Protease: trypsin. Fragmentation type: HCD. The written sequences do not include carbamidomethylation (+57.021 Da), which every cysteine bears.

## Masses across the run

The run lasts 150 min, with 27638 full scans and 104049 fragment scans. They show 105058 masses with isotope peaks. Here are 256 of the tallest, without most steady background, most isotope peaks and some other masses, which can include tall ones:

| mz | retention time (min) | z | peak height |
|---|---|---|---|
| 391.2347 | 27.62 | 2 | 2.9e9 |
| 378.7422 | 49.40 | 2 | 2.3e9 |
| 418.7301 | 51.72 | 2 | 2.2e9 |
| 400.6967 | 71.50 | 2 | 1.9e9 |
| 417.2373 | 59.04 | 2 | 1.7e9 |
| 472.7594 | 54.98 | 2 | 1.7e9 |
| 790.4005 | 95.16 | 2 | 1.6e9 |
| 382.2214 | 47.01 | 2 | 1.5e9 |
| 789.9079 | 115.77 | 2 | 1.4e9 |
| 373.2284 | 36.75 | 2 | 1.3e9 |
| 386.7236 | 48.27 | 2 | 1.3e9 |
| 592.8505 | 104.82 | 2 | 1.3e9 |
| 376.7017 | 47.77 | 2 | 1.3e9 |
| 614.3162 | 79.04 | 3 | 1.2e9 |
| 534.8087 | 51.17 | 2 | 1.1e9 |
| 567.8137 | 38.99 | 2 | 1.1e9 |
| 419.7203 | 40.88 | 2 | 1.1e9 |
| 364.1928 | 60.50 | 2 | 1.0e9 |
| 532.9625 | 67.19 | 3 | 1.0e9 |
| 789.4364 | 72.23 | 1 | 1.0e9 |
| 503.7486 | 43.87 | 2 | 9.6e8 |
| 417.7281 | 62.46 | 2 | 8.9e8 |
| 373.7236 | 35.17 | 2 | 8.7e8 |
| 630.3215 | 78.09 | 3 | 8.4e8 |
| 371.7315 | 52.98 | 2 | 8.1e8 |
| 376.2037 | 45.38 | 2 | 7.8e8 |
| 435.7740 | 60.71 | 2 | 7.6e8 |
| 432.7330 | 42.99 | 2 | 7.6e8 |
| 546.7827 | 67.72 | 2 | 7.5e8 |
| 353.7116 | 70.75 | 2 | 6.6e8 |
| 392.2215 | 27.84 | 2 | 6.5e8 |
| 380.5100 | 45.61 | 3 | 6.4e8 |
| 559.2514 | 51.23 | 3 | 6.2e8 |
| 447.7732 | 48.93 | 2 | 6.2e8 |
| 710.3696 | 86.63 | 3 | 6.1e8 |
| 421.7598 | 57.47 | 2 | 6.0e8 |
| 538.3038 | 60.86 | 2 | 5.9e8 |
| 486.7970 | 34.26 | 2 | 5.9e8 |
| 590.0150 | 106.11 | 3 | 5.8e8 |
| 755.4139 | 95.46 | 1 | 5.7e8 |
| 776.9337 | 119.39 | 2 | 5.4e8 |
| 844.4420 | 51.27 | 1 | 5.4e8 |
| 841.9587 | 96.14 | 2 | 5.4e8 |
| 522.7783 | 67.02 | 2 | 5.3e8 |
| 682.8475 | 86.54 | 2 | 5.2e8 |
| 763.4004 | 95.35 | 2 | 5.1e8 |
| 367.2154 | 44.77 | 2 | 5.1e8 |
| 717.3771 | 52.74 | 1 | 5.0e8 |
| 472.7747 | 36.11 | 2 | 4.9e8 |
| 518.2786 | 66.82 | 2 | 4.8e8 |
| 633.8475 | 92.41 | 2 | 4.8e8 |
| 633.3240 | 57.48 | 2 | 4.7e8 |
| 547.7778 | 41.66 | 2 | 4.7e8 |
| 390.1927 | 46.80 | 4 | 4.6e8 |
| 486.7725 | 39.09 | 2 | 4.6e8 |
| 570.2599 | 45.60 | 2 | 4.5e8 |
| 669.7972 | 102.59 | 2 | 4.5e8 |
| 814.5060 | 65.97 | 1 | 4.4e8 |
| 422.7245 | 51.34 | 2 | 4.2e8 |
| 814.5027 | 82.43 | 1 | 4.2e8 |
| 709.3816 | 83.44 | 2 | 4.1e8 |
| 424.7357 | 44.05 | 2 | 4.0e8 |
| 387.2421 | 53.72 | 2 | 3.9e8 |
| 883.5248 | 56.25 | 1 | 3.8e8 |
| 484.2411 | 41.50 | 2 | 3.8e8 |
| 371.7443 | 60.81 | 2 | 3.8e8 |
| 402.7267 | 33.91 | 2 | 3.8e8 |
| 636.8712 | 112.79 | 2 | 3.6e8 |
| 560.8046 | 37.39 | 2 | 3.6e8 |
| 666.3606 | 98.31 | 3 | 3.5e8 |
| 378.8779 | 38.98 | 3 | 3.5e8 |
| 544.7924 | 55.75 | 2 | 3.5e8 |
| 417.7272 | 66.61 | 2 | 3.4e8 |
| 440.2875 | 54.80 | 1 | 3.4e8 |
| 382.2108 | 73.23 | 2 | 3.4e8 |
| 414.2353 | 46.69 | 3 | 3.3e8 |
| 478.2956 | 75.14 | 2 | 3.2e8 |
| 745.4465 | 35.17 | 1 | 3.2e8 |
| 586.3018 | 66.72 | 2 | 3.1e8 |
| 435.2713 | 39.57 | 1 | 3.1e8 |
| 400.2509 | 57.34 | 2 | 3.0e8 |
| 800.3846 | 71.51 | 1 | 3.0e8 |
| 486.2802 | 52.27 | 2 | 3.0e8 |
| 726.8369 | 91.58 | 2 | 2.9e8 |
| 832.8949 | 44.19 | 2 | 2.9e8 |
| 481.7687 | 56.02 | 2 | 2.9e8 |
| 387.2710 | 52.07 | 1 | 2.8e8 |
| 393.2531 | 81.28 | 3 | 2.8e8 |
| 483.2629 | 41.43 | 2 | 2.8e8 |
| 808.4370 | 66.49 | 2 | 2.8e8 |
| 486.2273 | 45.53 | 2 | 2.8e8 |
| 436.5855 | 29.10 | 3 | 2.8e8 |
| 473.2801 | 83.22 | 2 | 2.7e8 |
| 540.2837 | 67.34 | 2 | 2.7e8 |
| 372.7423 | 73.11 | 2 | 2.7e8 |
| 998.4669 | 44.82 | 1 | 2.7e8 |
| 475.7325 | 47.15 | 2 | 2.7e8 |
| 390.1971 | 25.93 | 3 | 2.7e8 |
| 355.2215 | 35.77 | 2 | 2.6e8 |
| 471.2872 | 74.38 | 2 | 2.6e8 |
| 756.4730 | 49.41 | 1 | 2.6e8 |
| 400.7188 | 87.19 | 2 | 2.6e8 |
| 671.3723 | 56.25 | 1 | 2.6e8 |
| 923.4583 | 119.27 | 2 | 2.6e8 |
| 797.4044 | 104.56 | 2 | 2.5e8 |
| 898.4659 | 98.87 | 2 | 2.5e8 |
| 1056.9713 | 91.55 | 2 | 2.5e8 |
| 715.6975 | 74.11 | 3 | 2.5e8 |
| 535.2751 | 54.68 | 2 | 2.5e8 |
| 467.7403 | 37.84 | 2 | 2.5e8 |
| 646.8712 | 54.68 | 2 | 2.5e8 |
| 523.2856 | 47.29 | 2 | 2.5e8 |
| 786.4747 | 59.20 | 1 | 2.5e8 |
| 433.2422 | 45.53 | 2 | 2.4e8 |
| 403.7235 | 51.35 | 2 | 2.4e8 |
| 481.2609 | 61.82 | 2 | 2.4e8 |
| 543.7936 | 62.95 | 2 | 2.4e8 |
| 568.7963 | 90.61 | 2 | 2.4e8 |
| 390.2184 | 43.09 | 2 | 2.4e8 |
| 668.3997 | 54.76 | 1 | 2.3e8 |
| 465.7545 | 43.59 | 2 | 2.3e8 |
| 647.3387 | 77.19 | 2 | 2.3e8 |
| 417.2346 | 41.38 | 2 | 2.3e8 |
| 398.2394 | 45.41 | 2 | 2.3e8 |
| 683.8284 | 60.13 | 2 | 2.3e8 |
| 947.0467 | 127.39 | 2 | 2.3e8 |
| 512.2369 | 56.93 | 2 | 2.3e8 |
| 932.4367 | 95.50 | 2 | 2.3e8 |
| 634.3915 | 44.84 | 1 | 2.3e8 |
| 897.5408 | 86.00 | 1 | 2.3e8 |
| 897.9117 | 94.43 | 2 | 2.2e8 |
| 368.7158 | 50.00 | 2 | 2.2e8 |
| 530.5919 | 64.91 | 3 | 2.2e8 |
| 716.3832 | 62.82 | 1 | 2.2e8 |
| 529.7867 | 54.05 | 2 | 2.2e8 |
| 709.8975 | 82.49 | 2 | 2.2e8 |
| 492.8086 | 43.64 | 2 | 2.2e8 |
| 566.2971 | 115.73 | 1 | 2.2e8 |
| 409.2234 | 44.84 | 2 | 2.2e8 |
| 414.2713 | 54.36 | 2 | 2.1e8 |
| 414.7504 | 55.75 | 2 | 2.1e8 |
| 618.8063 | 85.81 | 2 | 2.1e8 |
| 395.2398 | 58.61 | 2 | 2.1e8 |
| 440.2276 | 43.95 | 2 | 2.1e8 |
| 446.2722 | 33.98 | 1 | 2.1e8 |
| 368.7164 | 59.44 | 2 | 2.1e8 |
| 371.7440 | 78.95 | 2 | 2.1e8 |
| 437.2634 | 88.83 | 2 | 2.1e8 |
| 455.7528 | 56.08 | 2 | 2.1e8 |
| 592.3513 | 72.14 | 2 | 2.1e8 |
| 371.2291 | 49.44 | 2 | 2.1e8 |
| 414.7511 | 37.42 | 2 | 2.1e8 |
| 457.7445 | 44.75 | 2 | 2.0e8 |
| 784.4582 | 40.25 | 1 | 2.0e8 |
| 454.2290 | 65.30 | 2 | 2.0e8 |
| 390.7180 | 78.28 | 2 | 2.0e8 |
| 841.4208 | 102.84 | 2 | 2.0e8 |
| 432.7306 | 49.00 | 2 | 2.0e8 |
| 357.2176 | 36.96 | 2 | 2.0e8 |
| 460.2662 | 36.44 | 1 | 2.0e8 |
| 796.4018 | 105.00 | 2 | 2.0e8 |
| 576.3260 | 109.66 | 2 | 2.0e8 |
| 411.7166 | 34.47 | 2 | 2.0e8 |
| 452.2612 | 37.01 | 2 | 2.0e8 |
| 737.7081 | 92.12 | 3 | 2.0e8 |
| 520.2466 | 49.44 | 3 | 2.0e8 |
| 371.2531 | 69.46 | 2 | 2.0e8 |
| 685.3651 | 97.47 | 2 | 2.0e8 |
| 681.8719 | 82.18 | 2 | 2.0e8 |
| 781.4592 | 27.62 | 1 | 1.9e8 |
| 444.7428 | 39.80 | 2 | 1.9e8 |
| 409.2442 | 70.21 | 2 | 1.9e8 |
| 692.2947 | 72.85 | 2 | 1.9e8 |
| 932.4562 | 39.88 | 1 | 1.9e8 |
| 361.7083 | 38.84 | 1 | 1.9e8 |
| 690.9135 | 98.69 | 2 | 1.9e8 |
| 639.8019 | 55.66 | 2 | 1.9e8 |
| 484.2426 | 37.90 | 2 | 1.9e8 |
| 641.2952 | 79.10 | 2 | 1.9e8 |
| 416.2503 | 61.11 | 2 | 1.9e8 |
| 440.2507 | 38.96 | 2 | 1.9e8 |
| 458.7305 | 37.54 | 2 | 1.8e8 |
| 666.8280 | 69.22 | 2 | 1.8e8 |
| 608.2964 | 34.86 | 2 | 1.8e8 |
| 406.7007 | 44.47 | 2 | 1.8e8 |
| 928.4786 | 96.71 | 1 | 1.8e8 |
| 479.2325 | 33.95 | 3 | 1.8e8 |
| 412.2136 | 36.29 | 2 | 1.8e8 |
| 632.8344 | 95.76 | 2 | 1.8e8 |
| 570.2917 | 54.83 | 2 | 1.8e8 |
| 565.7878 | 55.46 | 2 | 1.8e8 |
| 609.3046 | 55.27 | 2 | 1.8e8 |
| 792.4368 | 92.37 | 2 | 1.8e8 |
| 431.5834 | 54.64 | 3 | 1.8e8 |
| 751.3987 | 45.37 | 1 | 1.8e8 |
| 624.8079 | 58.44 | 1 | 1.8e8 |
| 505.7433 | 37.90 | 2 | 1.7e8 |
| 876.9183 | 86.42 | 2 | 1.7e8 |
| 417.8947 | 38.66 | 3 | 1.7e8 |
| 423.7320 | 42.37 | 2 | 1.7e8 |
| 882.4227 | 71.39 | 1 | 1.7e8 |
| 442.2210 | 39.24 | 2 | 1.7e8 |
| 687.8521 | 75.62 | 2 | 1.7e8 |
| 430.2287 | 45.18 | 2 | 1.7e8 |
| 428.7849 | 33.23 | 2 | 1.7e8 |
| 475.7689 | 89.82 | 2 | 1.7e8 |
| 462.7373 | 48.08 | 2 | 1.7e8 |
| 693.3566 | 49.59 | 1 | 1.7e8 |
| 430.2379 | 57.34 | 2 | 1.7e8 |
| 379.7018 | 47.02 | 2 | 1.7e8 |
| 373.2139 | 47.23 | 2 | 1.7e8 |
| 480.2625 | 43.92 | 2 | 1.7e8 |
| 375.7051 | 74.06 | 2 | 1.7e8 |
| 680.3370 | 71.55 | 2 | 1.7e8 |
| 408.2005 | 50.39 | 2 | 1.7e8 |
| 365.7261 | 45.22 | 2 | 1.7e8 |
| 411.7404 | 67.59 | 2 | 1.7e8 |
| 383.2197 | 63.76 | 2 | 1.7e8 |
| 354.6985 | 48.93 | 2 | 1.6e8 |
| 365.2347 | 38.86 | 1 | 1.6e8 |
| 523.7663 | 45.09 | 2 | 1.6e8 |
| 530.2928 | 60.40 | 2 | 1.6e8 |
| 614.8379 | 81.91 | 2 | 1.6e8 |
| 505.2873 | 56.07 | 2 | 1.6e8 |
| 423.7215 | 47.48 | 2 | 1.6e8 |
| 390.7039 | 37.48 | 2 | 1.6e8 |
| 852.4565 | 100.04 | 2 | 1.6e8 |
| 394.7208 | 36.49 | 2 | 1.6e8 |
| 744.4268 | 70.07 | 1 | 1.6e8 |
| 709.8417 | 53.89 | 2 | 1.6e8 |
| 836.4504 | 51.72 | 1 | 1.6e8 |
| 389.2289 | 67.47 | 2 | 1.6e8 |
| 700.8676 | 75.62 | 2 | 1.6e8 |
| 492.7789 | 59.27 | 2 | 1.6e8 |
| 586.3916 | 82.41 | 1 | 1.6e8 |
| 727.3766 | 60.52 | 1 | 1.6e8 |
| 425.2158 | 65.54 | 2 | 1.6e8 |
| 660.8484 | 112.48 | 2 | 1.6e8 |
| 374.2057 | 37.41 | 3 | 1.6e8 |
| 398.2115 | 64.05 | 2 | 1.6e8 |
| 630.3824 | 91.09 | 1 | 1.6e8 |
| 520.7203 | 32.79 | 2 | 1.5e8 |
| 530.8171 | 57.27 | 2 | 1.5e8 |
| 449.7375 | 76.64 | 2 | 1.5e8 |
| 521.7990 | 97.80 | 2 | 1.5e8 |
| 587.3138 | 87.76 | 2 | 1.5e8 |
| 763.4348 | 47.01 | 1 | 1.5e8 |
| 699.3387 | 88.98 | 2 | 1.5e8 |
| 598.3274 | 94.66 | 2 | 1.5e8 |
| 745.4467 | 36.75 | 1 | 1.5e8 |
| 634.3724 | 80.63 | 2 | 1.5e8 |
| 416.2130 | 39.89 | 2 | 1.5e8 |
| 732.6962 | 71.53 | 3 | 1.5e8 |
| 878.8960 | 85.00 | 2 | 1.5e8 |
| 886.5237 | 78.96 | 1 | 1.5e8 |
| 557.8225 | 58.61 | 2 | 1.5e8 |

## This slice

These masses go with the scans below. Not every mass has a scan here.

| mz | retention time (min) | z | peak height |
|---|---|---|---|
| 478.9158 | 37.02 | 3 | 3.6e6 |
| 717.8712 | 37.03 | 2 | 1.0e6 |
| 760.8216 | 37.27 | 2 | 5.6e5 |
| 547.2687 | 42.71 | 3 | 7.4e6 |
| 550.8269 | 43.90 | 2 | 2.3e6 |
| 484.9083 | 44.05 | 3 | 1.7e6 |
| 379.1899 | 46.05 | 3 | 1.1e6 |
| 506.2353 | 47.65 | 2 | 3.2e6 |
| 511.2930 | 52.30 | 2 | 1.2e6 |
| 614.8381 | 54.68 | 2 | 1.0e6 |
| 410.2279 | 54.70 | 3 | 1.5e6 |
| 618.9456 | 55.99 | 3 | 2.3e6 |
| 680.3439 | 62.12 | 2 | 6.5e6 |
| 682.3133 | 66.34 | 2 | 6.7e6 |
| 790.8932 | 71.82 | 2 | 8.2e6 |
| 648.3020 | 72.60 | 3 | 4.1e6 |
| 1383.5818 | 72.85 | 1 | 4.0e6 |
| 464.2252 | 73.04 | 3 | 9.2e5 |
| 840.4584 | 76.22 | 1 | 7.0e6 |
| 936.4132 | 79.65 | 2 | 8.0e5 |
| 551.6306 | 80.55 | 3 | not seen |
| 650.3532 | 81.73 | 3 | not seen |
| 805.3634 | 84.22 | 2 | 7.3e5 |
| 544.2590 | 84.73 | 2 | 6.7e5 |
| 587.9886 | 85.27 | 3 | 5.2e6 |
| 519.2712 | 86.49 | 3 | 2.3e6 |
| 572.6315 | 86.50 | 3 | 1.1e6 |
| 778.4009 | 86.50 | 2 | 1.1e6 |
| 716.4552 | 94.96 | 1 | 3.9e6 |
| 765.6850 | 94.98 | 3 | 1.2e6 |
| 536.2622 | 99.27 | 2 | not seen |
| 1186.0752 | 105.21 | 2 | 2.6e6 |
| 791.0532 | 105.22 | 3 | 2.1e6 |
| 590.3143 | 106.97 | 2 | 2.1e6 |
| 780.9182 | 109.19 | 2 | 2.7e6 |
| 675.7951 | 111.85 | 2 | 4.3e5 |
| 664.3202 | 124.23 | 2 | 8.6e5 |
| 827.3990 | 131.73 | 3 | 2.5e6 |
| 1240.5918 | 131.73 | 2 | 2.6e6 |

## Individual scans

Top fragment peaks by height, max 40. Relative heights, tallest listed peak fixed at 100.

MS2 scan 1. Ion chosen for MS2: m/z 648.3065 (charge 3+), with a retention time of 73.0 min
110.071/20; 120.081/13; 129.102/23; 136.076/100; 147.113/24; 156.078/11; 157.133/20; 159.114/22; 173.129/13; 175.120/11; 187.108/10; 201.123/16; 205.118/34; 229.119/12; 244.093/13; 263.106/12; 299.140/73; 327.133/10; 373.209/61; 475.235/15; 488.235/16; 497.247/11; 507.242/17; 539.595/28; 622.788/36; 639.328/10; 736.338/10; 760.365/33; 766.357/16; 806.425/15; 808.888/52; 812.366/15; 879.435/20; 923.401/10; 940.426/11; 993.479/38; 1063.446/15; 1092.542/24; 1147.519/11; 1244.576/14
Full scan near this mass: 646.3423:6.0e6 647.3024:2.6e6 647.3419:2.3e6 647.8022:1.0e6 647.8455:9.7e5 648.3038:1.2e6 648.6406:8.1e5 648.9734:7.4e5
First choice: YYPPFVLHDAHDDPEK - 90%
Annotated peaks: 110.071 [imm(H)], 120.081 [imm(F)], 129.102 [y_1-18], 136.076 [imm(Y)], 147.113 [y_1], 187.108 [y_3(2+)], 299.140 [a_2], 327.133 [b_2], 373.209 [y_3], 488.235 [y_4], 507.242 [y_13(3+)], 539.595 [y_14(3+)], 760.365 [y_13(2+)], 808.888 [y_14(2+)], 1063.446 [y_9]

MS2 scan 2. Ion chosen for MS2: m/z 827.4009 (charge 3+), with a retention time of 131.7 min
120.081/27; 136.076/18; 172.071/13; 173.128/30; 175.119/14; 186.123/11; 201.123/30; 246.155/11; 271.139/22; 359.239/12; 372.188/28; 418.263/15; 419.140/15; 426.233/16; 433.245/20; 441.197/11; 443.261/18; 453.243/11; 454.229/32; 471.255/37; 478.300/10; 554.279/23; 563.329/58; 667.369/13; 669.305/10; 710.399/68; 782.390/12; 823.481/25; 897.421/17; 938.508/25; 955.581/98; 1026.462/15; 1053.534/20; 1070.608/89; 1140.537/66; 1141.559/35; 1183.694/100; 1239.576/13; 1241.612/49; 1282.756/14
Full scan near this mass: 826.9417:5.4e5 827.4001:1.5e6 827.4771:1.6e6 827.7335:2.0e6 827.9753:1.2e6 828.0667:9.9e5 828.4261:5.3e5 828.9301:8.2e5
First choice: IPDDLLDDENVTSDDLFGFLAR - 99%
Annotated peaks: 120.081 [imm(F)], 175.119 [y_1], 246.155 [y_2], 359.239 [y_3], 419.140 [TSDD internal], 441.197 [b_4], 554.279 [b_5], 563.329 [y_5], 667.369 [b_6], 669.305 [PDDLLD internal], 710.399 [y_6], 782.390 [b_7], 823.481 [y_7], 897.421 [b_8], 938.508 [y_8], 1026.462 [b_9], 1053.534 [y_9], 1239.576 [b_11], 1241.612 [y_11]

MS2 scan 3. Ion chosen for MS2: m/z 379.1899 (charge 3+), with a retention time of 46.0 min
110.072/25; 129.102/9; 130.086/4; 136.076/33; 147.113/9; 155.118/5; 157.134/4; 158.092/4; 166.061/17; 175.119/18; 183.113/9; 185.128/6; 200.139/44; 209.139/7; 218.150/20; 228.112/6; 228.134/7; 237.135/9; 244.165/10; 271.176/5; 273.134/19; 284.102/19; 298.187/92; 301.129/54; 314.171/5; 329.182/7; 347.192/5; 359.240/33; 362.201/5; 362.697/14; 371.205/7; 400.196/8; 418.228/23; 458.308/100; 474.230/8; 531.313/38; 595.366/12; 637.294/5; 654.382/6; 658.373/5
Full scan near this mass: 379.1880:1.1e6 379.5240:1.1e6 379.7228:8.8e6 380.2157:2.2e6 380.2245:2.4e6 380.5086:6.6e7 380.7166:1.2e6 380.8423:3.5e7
First choice: YVVHYPSDR - 75%
Annotated peaks: 110.072 [imm(H)], 136.076 [imm(Y)], 158.092 [y_1-17], 175.119 [y_1], 362.201 [b_3], 474.230 [y_4], 637.294 [y_5]

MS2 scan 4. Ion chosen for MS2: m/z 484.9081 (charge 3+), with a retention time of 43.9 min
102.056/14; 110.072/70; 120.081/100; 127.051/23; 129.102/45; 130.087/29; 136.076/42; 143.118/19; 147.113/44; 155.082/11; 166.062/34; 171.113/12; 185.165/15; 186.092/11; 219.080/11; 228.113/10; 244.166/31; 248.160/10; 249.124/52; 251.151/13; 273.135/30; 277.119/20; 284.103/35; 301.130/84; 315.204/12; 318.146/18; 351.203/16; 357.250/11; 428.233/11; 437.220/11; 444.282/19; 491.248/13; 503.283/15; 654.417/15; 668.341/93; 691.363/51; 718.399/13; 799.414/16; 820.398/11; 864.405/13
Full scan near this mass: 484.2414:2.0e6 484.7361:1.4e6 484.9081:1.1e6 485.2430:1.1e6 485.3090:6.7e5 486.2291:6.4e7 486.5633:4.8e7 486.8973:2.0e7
First choice: GDNNSSHSPISPLK - 90%
Annotated peaks: 110.072 [imm(H)], 129.102 [y_1-18], 130.087 [y_1-17], 147.113 [y_1], 357.250 [y_3], 444.282 [y_4], 654.417 [y_6]

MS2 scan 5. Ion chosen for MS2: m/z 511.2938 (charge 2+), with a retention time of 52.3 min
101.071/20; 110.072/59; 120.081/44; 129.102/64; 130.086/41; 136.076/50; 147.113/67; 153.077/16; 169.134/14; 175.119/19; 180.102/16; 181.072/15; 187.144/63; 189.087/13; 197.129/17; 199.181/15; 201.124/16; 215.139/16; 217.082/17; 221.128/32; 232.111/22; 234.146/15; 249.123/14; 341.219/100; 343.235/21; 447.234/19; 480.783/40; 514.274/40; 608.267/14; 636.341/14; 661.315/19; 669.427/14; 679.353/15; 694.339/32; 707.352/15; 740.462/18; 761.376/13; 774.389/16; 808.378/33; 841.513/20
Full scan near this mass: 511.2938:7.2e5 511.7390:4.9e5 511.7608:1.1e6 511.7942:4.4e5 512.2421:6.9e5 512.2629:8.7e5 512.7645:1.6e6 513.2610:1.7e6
First choice: [+43.0058]-HTAIVNPVK - 85%
Annotated peaks: 110.072 [imm(H)], 129.102 [y_1-18], 130.086 [y_1-17], 147.113 [y_1], 153.077 [a_1], 181.072 [b_1], 343.235 [y_3], 669.427 [y_6], 679.353 [b_6], 740.462 [y_7], 841.513 [y_8]

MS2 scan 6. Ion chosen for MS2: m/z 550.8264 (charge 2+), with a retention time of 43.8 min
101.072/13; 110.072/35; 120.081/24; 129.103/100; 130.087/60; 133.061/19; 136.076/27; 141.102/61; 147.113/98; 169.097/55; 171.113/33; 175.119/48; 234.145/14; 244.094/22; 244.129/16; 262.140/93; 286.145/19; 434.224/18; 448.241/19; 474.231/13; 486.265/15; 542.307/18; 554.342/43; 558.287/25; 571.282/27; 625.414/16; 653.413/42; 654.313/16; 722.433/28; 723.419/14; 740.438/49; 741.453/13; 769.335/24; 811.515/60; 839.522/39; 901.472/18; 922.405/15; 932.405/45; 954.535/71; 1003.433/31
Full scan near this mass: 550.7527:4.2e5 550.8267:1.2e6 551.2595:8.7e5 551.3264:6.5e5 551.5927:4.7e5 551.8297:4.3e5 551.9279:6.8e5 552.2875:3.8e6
First choice: RQGLVVSVDK - 99%
Annotated peaks: 101.072 [imm(Q)], 129.103 [y_1-18], 130.087 [y_1-17], 147.113 [y_1], 171.113 [GL internal], 244.129 [y_2-18], 262.140 [y_2], 448.241 [y_4], 542.307 [prec-17(2+)], 554.342 [b_5], 625.414 [a_6], 653.413 [b_6], 722.433 [b_7-18], 723.419 [b_7-17], 740.438 [b_7], 741.453 [y_7-18], 811.515 [a_8], 839.522 [b_8], 954.535 [b_9]

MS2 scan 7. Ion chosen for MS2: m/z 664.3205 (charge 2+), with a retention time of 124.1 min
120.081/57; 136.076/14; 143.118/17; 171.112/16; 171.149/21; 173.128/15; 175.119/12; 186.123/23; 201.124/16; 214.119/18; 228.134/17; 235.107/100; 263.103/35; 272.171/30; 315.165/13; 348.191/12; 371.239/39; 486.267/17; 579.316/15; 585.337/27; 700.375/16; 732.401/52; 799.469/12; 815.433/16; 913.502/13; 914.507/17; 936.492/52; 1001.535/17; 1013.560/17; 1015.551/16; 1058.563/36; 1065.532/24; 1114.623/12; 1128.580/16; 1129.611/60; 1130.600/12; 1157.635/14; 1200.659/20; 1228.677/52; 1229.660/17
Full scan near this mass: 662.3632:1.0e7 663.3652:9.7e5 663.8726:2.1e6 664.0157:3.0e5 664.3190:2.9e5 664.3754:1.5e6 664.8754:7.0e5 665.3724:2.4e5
First choice: DFEGFFVDVPR - 99%
Annotated peaks: 120.081 [imm(F)], 175.119 [y_1], 235.107 [a_2], 263.103 [b_2], 272.171 [y_2], 371.239 [y_3], 486.267 [y_4], 585.337 [y_5], 732.401 [y_6], 936.492 [y_8], 1065.532 [y_9]

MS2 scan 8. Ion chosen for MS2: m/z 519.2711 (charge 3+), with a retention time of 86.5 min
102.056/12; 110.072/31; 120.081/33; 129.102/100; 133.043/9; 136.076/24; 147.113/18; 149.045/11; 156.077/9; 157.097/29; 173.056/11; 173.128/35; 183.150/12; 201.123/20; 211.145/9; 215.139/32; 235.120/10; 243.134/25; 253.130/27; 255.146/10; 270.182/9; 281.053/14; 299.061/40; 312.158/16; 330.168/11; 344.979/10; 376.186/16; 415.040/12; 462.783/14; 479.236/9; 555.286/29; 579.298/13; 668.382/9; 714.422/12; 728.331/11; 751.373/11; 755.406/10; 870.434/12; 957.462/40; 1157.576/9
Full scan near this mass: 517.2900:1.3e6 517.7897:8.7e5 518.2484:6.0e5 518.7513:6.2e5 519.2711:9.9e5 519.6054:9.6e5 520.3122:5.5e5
First choice: GVLESISDSLSSKPH - 99%
Annotated peaks: 102.056 [imm(E)], 110.072 [imm(H)], 129.102 [a_2], 156.077 [y_1], 157.097 [b_2], 173.128 [SI-28 internal], 201.123 [SI internal], 215.139 [LE-28 internal], 235.120 [y_2-18], 243.134 [LE internal], 253.130 [y_2], 270.182 [b_3], 312.158 [LES-18 internal], 330.168 [LES internal], 479.236 [y_9(2+)], 555.286 [y_5], 579.298 [y_11(2+)], 755.406 [y_7], 870.434 [y_8], 957.462 [y_9], 1157.576 [y_11]

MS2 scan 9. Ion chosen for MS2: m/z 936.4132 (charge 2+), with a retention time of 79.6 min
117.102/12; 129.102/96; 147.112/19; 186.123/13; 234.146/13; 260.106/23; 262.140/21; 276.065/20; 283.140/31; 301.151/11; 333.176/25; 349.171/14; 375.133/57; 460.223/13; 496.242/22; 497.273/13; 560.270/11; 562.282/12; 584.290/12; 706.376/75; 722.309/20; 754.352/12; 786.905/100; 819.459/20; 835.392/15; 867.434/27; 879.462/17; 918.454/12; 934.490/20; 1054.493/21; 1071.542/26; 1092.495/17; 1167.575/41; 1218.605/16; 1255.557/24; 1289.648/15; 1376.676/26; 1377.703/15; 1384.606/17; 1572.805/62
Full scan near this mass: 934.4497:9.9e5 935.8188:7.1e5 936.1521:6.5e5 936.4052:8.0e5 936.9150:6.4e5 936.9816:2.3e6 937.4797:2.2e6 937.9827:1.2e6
First choice: VCDIEYEQLCNVDSK - 99%
Annotated peaks: 129.102 [y_1-18], 147.112 [y_1], 234.146 [y_2], 260.106 [b_2], 349.171 [y_3], 375.133 [b_3], 562.282 [y_5], 722.309 [y_6], 835.392 [y_7], 1092.495 [y_9], 1255.557 [y_10], 1384.606 [y_11]
Likely co-fragmented peptide: DGKPVSAFHDIPLYADK [z=2] - 262.140 [y_2], 301.151 [b_3], 333.176 [y_3], 496.242 [y_4], 497.273 [b_5], 706.376 [y_6], 819.459 [y_7], 934.490 [y_8], 1054.493 [b_10], 1071.542 [y_9], 1167.575 [b_11], 1218.605 [y_10], 1289.648 [y_11], 1376.676 [y_12], 1572.805 [y_14]

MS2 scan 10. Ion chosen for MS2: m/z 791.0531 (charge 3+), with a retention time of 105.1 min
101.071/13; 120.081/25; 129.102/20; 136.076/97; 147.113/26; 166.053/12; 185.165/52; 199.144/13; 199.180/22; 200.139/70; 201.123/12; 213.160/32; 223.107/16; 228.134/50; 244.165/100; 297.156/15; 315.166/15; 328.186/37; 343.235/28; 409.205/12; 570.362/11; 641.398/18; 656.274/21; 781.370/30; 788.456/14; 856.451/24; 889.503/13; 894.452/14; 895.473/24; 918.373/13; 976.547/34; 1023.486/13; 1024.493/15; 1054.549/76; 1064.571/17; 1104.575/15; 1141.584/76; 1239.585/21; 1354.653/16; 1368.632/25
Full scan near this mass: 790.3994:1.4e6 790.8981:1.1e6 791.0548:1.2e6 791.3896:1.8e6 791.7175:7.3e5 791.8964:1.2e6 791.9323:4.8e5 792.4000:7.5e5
First choice: NLSASGDSADVSYQSTFANIVPK - 99%
Annotated peaks: 101.071 [imm(Q)], 120.081 [imm(F)], 129.102 [y_1-18], 136.076 [imm(Y)], 147.113 [y_1], 185.165 [IV-28 internal], 200.139 [a_2], 201.123 [LS internal], 213.160 [IV internal], 228.134 [b_2], 244.165 [y_2], 297.156 [b_3-18], 315.166 [b_3], 343.235 [y_3], 570.362 [y_5], 641.398 [y_6], 788.456 [y_7], 889.503 [y_8], 918.373 [b_10], 976.547 [y_9]

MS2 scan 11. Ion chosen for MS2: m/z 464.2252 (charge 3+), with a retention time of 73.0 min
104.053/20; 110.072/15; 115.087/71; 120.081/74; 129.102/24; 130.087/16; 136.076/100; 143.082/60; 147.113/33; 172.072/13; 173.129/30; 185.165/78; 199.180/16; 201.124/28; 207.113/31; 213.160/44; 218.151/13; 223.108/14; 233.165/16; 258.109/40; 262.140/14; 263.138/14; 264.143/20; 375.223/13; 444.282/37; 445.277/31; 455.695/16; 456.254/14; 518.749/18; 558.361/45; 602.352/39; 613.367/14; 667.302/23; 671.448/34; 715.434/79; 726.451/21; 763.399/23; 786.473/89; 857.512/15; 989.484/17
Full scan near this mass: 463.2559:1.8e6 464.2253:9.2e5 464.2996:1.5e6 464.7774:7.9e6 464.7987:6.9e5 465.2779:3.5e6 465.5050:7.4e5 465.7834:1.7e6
First choice: MGNVPFANEFHK - 60%
Annotated peaks: 104.053 [imm(M)], 110.072 [imm(H)], 120.081 [imm(F)], 129.102 [y_1-18], 130.087 [y_1-17], 147.113 [y_1], 989.484 [y_8]

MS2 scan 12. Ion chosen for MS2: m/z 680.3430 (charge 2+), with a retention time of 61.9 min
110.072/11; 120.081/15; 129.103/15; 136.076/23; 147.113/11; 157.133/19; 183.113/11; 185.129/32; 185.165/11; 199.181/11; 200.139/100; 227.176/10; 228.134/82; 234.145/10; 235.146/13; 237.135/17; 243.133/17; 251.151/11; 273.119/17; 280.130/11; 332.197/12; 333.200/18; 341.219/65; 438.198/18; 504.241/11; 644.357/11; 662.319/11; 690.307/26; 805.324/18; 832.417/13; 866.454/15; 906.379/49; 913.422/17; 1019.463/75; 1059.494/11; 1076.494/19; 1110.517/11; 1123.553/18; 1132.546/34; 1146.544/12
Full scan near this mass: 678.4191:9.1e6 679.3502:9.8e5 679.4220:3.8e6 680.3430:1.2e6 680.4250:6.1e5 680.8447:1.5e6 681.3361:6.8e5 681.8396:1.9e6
First choice: NLILTDGENENK - 99%
Annotated peaks: 129.103 [y_1-18], 147.113 [y_1], 199.181 [LI-28 internal], 200.139 [a_2], 227.176 [LI internal], 228.134 [b_2], 341.219 [b_3], 504.241 [y_4], 690.307 [y_6], 805.324 [y_7], 906.379 [y_8], 1019.463 [y_9], 1132.546 [y_10]

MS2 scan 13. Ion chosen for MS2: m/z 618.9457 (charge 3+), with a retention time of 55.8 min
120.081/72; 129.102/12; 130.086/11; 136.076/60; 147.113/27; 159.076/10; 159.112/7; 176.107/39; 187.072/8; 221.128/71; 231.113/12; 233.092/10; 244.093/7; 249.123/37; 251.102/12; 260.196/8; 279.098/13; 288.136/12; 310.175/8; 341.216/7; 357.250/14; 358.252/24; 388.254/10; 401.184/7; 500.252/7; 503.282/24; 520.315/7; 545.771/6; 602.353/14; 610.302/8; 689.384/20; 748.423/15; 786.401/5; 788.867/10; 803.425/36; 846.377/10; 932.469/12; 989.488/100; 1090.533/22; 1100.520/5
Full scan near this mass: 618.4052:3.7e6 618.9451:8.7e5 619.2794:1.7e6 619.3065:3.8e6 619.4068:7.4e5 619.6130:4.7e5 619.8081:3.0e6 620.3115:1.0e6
First choice: YDAEEMTHDDKPLYK - 90%
Annotated peaks: 129.102 [y_1-18], 130.086 [y_1-17], 136.076 [imm(Y)], 147.113 [y_1], 251.102 [a_2], 279.098 [b_2], 310.175 [y_2], 503.282 [y_4-17], 520.315 [y_4], 788.867 [y_13(2+)], 846.377 [y_14(2+)]

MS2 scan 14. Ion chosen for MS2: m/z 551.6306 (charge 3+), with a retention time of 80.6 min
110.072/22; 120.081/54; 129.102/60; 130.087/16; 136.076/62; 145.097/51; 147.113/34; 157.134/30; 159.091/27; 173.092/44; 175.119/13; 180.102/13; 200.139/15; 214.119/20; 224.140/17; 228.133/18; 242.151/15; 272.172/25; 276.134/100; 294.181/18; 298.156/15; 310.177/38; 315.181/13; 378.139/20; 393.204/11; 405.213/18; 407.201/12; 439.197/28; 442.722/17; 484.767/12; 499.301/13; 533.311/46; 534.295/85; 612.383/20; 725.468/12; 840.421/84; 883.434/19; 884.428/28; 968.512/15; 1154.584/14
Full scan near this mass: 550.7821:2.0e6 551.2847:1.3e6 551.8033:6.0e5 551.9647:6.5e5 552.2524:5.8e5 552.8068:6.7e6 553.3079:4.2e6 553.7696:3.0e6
First choice: TAVNIWKPEDNIPR - 90%
Annotated peaks: 145.097 [a_2], 159.091 [imm(W)], 173.092 [b_2], 175.119 [y_1], 272.172 [y_2], 484.767 [y_8(2+)], 499.301 [y_4], 840.421 [y_7], 968.512 [y_8], 1154.584 [b_10]

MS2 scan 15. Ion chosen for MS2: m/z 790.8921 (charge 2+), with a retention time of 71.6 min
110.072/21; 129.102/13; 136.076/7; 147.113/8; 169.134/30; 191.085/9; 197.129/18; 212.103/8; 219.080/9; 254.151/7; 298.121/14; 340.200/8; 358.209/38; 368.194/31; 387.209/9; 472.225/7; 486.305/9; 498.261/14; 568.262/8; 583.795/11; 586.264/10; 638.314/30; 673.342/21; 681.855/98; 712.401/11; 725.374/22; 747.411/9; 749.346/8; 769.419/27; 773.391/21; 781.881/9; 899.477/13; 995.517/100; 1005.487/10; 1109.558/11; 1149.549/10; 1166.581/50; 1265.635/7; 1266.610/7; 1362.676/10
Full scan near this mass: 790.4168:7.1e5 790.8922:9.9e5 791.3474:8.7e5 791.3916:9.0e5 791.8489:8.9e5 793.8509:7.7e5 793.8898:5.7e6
First choice: MSPVGNPEGPEKPNK - 99%
Annotated peaks: 129.102 [y_1-18], 147.113 [y_1], 169.134 [PV-28 internal], 191.085 [a_2], 197.129 [PV internal], 212.103 [NP internal], 219.080 [b_2], 254.151 [PVG internal], 298.121 [b_3-18], 340.200 [y_3-18], 358.209 [y_3], 368.194 [PVGN internal], 472.225 [b_5], 486.305 [y_4], 498.261 [y_9(2+)], 568.262 [b_6-18], 583.795 [y_11(2+)], 586.264 [b_6], 638.314 [PEGPEK internal], 673.342 [y_13-17(2+)], 681.855 [y_13(2+)], 712.401 [y_6], 725.374 [y_14(2+)], 769.419 [y_7], 781.881 [prec-18(2+)], 995.517 [y_9], 1109.558 [y_10], 1149.549 [y_11-17], 1166.581 [y_11], 1265.635 [y_12]

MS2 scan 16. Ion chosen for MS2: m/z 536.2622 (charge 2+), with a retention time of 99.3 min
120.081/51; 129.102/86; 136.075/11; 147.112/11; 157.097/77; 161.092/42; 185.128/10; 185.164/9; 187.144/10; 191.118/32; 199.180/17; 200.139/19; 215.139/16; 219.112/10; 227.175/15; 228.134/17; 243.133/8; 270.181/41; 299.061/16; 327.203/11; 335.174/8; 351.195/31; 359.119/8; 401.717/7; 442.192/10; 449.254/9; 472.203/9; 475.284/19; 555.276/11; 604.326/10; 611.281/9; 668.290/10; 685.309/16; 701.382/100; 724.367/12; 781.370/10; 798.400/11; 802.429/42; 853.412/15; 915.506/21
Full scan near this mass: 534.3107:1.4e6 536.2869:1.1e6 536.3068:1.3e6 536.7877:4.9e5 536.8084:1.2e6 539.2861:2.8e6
First choice: AFELFEGMK - 85%
Annotated peaks: 120.081 [imm(F)], 129.102 [y_1-18], 147.112 [y_1], 191.118 [a_2], 219.112 [b_2], 335.174 [y_3], 611.281 [y_5], 724.367 [y_6], 853.412 [y_7]

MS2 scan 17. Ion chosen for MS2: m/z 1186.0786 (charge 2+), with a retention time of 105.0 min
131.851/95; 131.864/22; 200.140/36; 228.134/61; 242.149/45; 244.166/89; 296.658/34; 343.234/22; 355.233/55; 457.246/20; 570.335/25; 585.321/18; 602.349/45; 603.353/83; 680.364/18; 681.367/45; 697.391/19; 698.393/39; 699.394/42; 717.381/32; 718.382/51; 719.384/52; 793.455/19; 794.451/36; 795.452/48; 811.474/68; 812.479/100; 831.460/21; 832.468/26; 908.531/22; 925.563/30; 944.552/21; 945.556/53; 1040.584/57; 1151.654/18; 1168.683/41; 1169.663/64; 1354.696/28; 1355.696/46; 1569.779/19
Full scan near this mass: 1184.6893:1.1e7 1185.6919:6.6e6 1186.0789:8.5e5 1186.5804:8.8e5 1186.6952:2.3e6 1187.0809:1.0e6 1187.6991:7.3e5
Same neutral mass as scan 10, in a different charge state and at about the same time. Shared peaks include that scan's b_2, y_2 and y_3.
First choice: NLSASGDSADVSYQSTFANIVPK - 60%
Annotated peaks: 200.140 [a_2], 228.134 [b_2], 244.166 [y_2], 343.234 [y_3], 718.382 [y_13-18(2+)], 1354.696 [y_12], 1355.696 [y_12 isotope]

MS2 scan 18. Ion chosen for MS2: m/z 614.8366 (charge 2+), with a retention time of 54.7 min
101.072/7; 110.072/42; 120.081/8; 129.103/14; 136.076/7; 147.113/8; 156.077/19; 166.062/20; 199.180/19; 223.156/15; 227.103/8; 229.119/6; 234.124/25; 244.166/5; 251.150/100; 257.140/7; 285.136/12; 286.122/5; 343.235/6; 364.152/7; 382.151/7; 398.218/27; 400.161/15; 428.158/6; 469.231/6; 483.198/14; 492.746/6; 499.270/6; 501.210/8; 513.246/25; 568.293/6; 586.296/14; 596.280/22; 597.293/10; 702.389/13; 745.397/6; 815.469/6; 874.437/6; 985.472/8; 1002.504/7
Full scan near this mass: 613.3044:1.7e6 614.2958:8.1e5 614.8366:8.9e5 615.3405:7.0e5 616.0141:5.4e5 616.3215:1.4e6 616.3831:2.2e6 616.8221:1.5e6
First choice: LIQEFVHQSK - 99%
Annotated peaks: 101.072 [imm(Q)], 110.072 [imm(H)], 120.081 [imm(F)], 129.103 [y_1-18], 147.113 [y_1], 199.180 [a_2], 492.746 [y_8-18(2+)], 499.270 [y_4], 513.246 [EFVH internal], 745.397 [y_6], 874.437 [y_7], 985.472 [y_8-17], 1002.504 [y_8]

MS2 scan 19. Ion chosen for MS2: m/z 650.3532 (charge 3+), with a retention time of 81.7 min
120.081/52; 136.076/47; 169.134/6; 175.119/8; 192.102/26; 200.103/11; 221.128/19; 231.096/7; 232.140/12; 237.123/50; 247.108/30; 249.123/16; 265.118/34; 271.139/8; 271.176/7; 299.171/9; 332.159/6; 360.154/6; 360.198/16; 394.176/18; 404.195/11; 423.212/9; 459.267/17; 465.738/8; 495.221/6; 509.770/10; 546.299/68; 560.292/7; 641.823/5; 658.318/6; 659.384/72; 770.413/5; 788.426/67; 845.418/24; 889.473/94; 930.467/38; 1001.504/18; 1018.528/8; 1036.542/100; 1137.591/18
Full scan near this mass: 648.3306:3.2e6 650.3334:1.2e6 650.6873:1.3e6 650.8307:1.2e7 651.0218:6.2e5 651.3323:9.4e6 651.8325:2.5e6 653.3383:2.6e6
First choice: EKEPLPPITVPVSSAPCK - 60%
Annotated peaks: 299.171 [b_5(2+)], 404.195 [y_3], 423.212 [y_8(2+)], 845.418 [y_8]

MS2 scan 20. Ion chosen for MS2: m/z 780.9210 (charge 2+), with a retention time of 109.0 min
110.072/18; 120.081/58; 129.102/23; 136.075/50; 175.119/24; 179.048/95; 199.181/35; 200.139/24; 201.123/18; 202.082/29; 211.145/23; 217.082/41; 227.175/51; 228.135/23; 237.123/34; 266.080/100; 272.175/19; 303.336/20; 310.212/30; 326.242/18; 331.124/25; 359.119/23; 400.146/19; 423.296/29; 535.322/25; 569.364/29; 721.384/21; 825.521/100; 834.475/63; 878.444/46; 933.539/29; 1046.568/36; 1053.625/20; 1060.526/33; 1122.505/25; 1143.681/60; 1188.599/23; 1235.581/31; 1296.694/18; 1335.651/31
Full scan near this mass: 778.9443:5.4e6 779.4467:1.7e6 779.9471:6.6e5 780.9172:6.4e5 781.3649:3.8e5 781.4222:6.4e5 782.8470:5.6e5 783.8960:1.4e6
First choice: SENSPLVIADFGIAK - 99%
Annotated peaks: 120.081 [imm(F)], 129.102 [y_1-18], 200.139 [y_2-18], 201.123 [y_2-17], 217.082 [b_2], 310.212 [PLV internal], 326.242 [LVI internal], 331.124 [b_3], 400.146 [b_4-18], 423.296 [PLVI internal], 535.322 [y_5], 721.384 [y_7], 834.475 [y_8], 933.539 [y_9], 1143.681 [y_11]

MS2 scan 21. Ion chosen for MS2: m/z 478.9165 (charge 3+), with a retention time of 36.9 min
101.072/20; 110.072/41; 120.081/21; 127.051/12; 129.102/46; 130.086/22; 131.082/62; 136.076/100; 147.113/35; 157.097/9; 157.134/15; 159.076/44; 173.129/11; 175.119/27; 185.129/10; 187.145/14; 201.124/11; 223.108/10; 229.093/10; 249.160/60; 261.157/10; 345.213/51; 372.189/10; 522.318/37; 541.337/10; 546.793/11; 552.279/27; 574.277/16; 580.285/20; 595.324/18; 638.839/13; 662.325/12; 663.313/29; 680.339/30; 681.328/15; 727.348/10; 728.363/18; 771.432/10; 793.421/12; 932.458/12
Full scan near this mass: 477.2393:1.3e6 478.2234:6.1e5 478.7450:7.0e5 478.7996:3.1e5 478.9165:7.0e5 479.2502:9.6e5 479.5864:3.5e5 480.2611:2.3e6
First choice: SASPNVNHSPVPTK - 90%
Annotated peaks: 110.072 [imm(H)], 129.102 [y_1-18], 130.086 [y_1-17], 131.082 [a_2], 147.113 [y_1], 159.076 [b_2], 345.213 [y_3], 541.337 [y_5], 546.793 [y_10(2+)], 595.324 [y_11(2+)], 638.839 [y_12(2+)]

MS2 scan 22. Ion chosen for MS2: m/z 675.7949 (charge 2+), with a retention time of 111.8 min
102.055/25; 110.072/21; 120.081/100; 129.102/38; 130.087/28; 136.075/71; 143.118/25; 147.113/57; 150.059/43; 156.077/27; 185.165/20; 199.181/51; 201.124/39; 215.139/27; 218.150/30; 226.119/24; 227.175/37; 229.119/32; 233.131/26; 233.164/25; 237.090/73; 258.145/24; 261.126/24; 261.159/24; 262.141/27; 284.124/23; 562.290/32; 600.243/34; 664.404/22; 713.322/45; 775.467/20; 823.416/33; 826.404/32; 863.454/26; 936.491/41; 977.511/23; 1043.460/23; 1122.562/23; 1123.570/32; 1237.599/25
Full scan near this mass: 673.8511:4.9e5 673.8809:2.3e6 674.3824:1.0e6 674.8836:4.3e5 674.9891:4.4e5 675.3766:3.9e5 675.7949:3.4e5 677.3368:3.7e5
First choice: DAFEHLLCGASM - 99%
Annotated peaks: 102.055 [imm(E)], 110.072 [imm(H)], 120.081 [imm(F)], 150.059 [y_1], 237.090 [y_2], 600.243 [b_5], 713.322 [b_6], 826.404 [b_7], 1043.460 [b_9]

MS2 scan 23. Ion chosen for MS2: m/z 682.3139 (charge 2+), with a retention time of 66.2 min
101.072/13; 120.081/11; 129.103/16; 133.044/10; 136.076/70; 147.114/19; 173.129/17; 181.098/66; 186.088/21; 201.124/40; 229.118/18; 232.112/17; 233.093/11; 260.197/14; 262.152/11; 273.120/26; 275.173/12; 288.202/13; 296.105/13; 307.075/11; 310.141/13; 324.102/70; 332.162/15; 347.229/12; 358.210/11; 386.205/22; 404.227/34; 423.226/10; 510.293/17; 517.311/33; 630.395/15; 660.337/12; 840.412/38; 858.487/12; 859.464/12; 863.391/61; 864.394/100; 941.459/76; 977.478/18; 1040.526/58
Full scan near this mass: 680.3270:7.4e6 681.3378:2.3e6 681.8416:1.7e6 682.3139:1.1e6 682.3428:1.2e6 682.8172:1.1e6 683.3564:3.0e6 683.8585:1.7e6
First choice: YCVTGSADYSIK - 99%
Annotated peaks: 129.103 [y_1-18], 133.044 [imm(C(cam))], 136.076 [imm(Y)], 147.114 [y_1], 260.197 [y_2], 296.105 [a_2], 324.102 [b_2], 347.229 [y_3], 510.293 [y_4], 840.412 [y_8], 941.459 [y_9], 1040.526 [y_10]

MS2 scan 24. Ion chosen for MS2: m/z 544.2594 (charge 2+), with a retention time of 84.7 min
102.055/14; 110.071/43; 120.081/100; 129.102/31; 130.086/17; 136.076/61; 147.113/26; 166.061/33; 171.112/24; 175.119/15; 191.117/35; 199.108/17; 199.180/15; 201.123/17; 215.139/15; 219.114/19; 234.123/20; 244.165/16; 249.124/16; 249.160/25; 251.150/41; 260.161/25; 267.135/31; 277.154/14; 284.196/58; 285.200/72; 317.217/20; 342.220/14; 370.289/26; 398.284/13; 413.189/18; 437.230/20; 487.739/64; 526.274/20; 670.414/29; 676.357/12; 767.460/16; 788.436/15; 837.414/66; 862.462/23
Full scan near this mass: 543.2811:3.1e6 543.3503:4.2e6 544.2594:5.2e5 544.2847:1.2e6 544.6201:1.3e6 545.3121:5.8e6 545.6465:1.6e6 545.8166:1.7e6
First choice: not identified

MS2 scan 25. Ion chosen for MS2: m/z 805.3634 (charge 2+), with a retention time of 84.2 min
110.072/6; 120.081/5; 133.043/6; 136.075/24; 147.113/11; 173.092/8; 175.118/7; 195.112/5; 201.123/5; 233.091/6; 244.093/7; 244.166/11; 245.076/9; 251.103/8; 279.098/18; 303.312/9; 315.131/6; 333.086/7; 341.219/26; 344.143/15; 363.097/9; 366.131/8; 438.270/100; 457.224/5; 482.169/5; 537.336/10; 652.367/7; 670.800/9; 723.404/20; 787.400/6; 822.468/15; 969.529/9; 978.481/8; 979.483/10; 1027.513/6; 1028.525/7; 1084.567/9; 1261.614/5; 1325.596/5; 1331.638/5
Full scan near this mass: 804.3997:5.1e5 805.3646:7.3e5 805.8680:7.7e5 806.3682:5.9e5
First choice: YDSCDFVADVPPPK - 99%
Annotated peaks: 120.081 [imm(F)], 133.043 [imm(C(cam))], 136.075 [imm(Y)], 147.113 [y_1], 195.112 [PP internal], 244.166 [y_2], 251.103 [a_2], 279.098 [b_2], 341.219 [y_3], 363.097 [DSC internal], 366.131 [b_3], 438.270 [y_4], 537.336 [y_5], 652.367 [y_6], 723.404 [y_7], 822.468 [y_8], 1084.567 [y_10], 1331.638 [y_12]

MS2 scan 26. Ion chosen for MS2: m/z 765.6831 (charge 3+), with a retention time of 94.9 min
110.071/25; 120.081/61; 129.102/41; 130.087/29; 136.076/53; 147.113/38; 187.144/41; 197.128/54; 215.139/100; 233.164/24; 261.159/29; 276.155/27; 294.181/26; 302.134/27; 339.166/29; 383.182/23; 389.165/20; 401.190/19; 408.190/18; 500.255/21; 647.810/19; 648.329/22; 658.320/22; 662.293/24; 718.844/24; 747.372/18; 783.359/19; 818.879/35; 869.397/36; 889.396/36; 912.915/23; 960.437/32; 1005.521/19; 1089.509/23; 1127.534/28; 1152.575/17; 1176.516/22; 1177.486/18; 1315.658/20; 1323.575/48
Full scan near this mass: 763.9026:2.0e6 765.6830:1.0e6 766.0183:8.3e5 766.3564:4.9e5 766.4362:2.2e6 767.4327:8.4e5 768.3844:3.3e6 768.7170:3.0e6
First choice: ELNNSTAEIFSEAHDDFVEK - 99%
Annotated peaks: 110.071 [imm(H)], 120.081 [imm(F)], 129.102 [y_1-18], 130.087 [y_1-17], 147.113 [y_1], 215.139 [a_2], 233.164 [IF-28 internal], 261.159 [IF internal], 276.155 [y_2], 302.134 [TAE internal], 339.166 [b_3-18], 389.165 [STAE internal], 662.293 [y_11(2+)], 718.844 [y_12(2+)], 783.359 [y_13(2+)], 818.879 [y_14(2+)], 869.397 [y_15(2+)], 889.396 [y_7], 912.915 [y_16(2+)], 960.437 [y_8], 1176.516 [y_10], 1323.575 [y_11]

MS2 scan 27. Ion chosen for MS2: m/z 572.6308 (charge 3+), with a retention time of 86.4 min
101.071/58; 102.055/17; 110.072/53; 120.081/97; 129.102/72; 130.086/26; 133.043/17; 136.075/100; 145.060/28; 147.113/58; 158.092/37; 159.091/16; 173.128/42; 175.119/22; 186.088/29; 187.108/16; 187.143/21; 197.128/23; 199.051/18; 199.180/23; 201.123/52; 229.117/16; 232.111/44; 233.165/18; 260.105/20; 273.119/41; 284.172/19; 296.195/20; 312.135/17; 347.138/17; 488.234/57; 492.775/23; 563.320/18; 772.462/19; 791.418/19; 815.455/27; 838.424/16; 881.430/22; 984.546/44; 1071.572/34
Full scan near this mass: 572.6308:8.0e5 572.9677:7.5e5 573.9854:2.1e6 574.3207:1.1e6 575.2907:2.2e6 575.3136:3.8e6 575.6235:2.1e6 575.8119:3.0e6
First choice: SGQICVSPDYLLVHK - 99%
Annotated peaks: 101.071 [imm(Q)], 110.072 [imm(H)], 129.102 [y_1-18], 130.086 [y_1-17], 133.043 [imm(C(cam))], 136.075 [imm(Y)], 145.060 [b_2], 147.113 [y_1], 273.119 [b_3], 284.172 [y_2], 347.138 [CVS internal], 492.775 [y_8(2+)], 772.462 [y_6], 984.546 [y_8], 1071.572 [y_9]

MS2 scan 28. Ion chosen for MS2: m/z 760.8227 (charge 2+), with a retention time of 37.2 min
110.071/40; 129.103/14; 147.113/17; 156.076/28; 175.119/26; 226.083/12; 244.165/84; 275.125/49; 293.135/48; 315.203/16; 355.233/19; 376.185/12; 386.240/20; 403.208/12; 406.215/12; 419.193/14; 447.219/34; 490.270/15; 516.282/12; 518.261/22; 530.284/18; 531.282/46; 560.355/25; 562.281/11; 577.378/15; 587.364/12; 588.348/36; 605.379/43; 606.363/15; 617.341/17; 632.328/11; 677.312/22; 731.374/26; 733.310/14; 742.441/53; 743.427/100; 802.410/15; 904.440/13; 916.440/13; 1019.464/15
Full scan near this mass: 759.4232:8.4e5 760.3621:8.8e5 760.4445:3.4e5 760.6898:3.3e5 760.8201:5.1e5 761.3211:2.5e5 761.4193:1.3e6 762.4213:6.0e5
First choice: EENEDNLDSQAEK - 90%
Annotated peaks: 129.103 [y_1-18], 147.113 [y_1], 562.281 [y_5], 677.312 [y_6], 904.440 [y_8], 1019.464 [y_9]

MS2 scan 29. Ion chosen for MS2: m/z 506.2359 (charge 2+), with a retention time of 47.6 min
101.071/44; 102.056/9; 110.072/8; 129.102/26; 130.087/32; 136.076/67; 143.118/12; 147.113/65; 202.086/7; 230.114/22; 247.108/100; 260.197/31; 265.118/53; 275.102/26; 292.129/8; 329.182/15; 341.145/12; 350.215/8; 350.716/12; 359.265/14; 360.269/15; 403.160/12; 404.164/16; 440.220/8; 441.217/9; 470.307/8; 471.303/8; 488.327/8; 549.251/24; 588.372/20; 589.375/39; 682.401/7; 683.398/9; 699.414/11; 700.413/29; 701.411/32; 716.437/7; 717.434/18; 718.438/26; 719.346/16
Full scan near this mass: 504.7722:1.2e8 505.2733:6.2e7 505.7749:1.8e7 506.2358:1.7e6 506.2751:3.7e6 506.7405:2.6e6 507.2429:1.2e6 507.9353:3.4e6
First choice: EYGISDAEK - 90%
Annotated peaks: 102.056 [a_1], 129.102 [y_1-18], 130.087 [y_1-17], 136.076 [imm(Y)], 147.113 [y_1], 265.118 [a_2], 275.102 [b_2-18], 329.182 [y_3-18], 549.251 [y_5], 719.346 [y_7]

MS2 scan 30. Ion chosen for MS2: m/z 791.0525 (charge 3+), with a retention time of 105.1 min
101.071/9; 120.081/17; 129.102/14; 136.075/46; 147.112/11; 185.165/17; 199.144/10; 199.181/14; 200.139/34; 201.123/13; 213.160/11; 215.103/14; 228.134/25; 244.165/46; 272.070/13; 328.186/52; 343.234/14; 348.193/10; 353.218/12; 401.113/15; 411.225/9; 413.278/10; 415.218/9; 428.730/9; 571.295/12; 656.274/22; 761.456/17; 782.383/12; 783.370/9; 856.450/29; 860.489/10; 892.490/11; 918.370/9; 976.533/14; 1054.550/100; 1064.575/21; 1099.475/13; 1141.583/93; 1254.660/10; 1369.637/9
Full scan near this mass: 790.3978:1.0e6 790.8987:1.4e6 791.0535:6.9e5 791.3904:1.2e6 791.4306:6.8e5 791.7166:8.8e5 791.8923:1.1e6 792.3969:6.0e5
Same precursor as scan 10 and at about the same time. Shared peaks include scan 10's b_2, b_10, y_1, y_2 and y_3.
First choice: NLSASGDSADVSYQSTFANIVPK - 90%
Annotated peaks: 101.071 [imm(Q)], 120.081 [imm(F)], 129.102 [y_1-18], 136.075 [imm(Y)], 147.112 [y_1], 200.139 [a_2], 228.134 [b_2], 244.165 [y_2], 343.234 [y_3], 918.370 [b_10]

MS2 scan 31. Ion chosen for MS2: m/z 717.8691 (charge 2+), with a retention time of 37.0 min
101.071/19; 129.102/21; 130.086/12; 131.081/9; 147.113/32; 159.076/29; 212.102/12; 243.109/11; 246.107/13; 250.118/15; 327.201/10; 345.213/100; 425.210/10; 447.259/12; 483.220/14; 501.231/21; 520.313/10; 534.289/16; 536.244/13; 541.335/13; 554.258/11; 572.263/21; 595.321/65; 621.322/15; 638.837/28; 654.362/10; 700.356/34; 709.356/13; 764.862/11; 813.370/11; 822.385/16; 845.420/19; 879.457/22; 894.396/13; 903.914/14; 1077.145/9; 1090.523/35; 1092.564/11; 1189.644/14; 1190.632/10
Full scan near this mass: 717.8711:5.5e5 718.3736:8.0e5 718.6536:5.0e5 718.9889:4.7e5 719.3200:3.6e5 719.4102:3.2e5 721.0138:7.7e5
The same neutral mass as scan 21, at another charge and at about the same time. The peaks in common include that scan's b_2, y_1, y_3, y_5, y_11(2+) and y_12(2+).
First choice: SASPNVNHSPVPTK - 99%
Annotated peaks: 129.102 [y_1-18], 130.086 [y_1-17], 131.081 [a_2], 147.113 [y_1], 159.076 [b_2], 212.102 [PN internal], 246.107 [b_3], 327.201 [y_3-18], 345.213 [y_3], 541.335 [y_5], 595.321 [y_11(2+)], 638.837 [y_12(2+)], 709.356 [prec-17(2+)], 879.457 [y_8], 894.396 [b_9], 1090.523 [b_11], 1092.564 [y_10], 1189.644 [y_11]

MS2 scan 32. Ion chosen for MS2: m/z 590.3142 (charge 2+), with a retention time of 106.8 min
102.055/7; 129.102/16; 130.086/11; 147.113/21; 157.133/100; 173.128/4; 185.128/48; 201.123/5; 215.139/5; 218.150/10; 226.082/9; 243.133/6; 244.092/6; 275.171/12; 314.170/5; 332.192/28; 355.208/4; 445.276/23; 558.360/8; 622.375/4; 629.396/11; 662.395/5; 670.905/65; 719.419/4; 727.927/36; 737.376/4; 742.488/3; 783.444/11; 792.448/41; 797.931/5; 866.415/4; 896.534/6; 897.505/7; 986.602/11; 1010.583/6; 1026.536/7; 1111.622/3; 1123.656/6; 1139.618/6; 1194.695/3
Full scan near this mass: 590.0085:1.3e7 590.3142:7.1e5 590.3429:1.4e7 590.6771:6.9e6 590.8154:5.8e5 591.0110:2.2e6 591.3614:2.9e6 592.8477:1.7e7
First choice: SLLECVVFGR - 45%; alternatively NSNAYGIGALAK at M+1 - 25%
More than one sequence is compatible with the scan.
Annotated peaks (first sequence): 102.055 [imm(E)], 173.128 [a_2], 201.123 [b_2], 737.376 [y_6], 866.415 [y_7]

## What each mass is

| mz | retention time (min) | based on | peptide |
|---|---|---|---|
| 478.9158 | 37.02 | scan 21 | SASPNVNHSPVPTK |
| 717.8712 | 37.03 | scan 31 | SASPNVNHSPVPTK |
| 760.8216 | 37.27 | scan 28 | EENEDNLDSQAEK |
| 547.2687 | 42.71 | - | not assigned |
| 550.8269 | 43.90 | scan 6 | RQGLVVSVDK |
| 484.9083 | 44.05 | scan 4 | GDNNSSHSPISPLK |
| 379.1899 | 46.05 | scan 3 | YVVHYPSDR (uncertain) |
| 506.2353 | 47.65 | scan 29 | EYGISDAEK |
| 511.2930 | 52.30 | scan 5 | [+43.0058]-HTAIVNPVK |
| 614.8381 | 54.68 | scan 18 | LIQEFVHQSK |
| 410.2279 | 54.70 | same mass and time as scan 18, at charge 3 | LIQEFVHQSK |
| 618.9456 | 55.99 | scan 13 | YDAEEMTHDDKPLYK |
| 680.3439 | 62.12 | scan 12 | NLILTDGENENK |
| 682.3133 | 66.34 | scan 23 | YCVTGSADYSIK |
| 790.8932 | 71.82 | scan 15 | MSPVGNPEGPEKPNK |
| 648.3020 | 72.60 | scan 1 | YYPPFVLHDAHDDPEK |
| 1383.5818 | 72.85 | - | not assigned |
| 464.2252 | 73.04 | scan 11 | MGNVPFANEFHK (uncertain) |
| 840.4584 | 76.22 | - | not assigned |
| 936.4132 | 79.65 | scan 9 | VCDIEYEQLCNVDSK |
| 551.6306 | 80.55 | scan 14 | TAVNIWKPEDNIPR |
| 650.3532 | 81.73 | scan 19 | EKEPLPPITVPVSSAPCK (uncertain) |
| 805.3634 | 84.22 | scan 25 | YDSCDFVADVPPPK |
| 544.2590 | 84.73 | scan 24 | not assigned |
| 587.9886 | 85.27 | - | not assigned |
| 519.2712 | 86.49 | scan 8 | GVLESISDSLSSKPH |
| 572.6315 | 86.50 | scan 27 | SGQICVSPDYLLVHK |
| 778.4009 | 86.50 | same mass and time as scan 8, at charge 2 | GVLESISDSLSSKPH |
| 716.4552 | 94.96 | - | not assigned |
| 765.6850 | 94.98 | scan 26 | ELNNSTAEIFSEAHDDFVEK |
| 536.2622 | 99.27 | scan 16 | AFELFEGMK |
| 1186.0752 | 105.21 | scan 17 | NLSASGDSADVSYQSTFANIVPK (uncertain) |
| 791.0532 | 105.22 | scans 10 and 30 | NLSASGDSADVSYQSTFANIVPK |
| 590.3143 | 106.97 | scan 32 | SLLECVVFGR (only a guess) |
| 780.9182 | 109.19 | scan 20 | SENSPLVIADFGIAK |
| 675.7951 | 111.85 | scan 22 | DAFEHLLCGASM |
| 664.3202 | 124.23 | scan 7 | DFEGFFVDVPR |
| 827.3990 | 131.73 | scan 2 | IPDDLLDDENVTSDDLFGFLAR |
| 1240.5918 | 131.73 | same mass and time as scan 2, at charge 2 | IPDDLLDDENVTSDDLFGFLAR |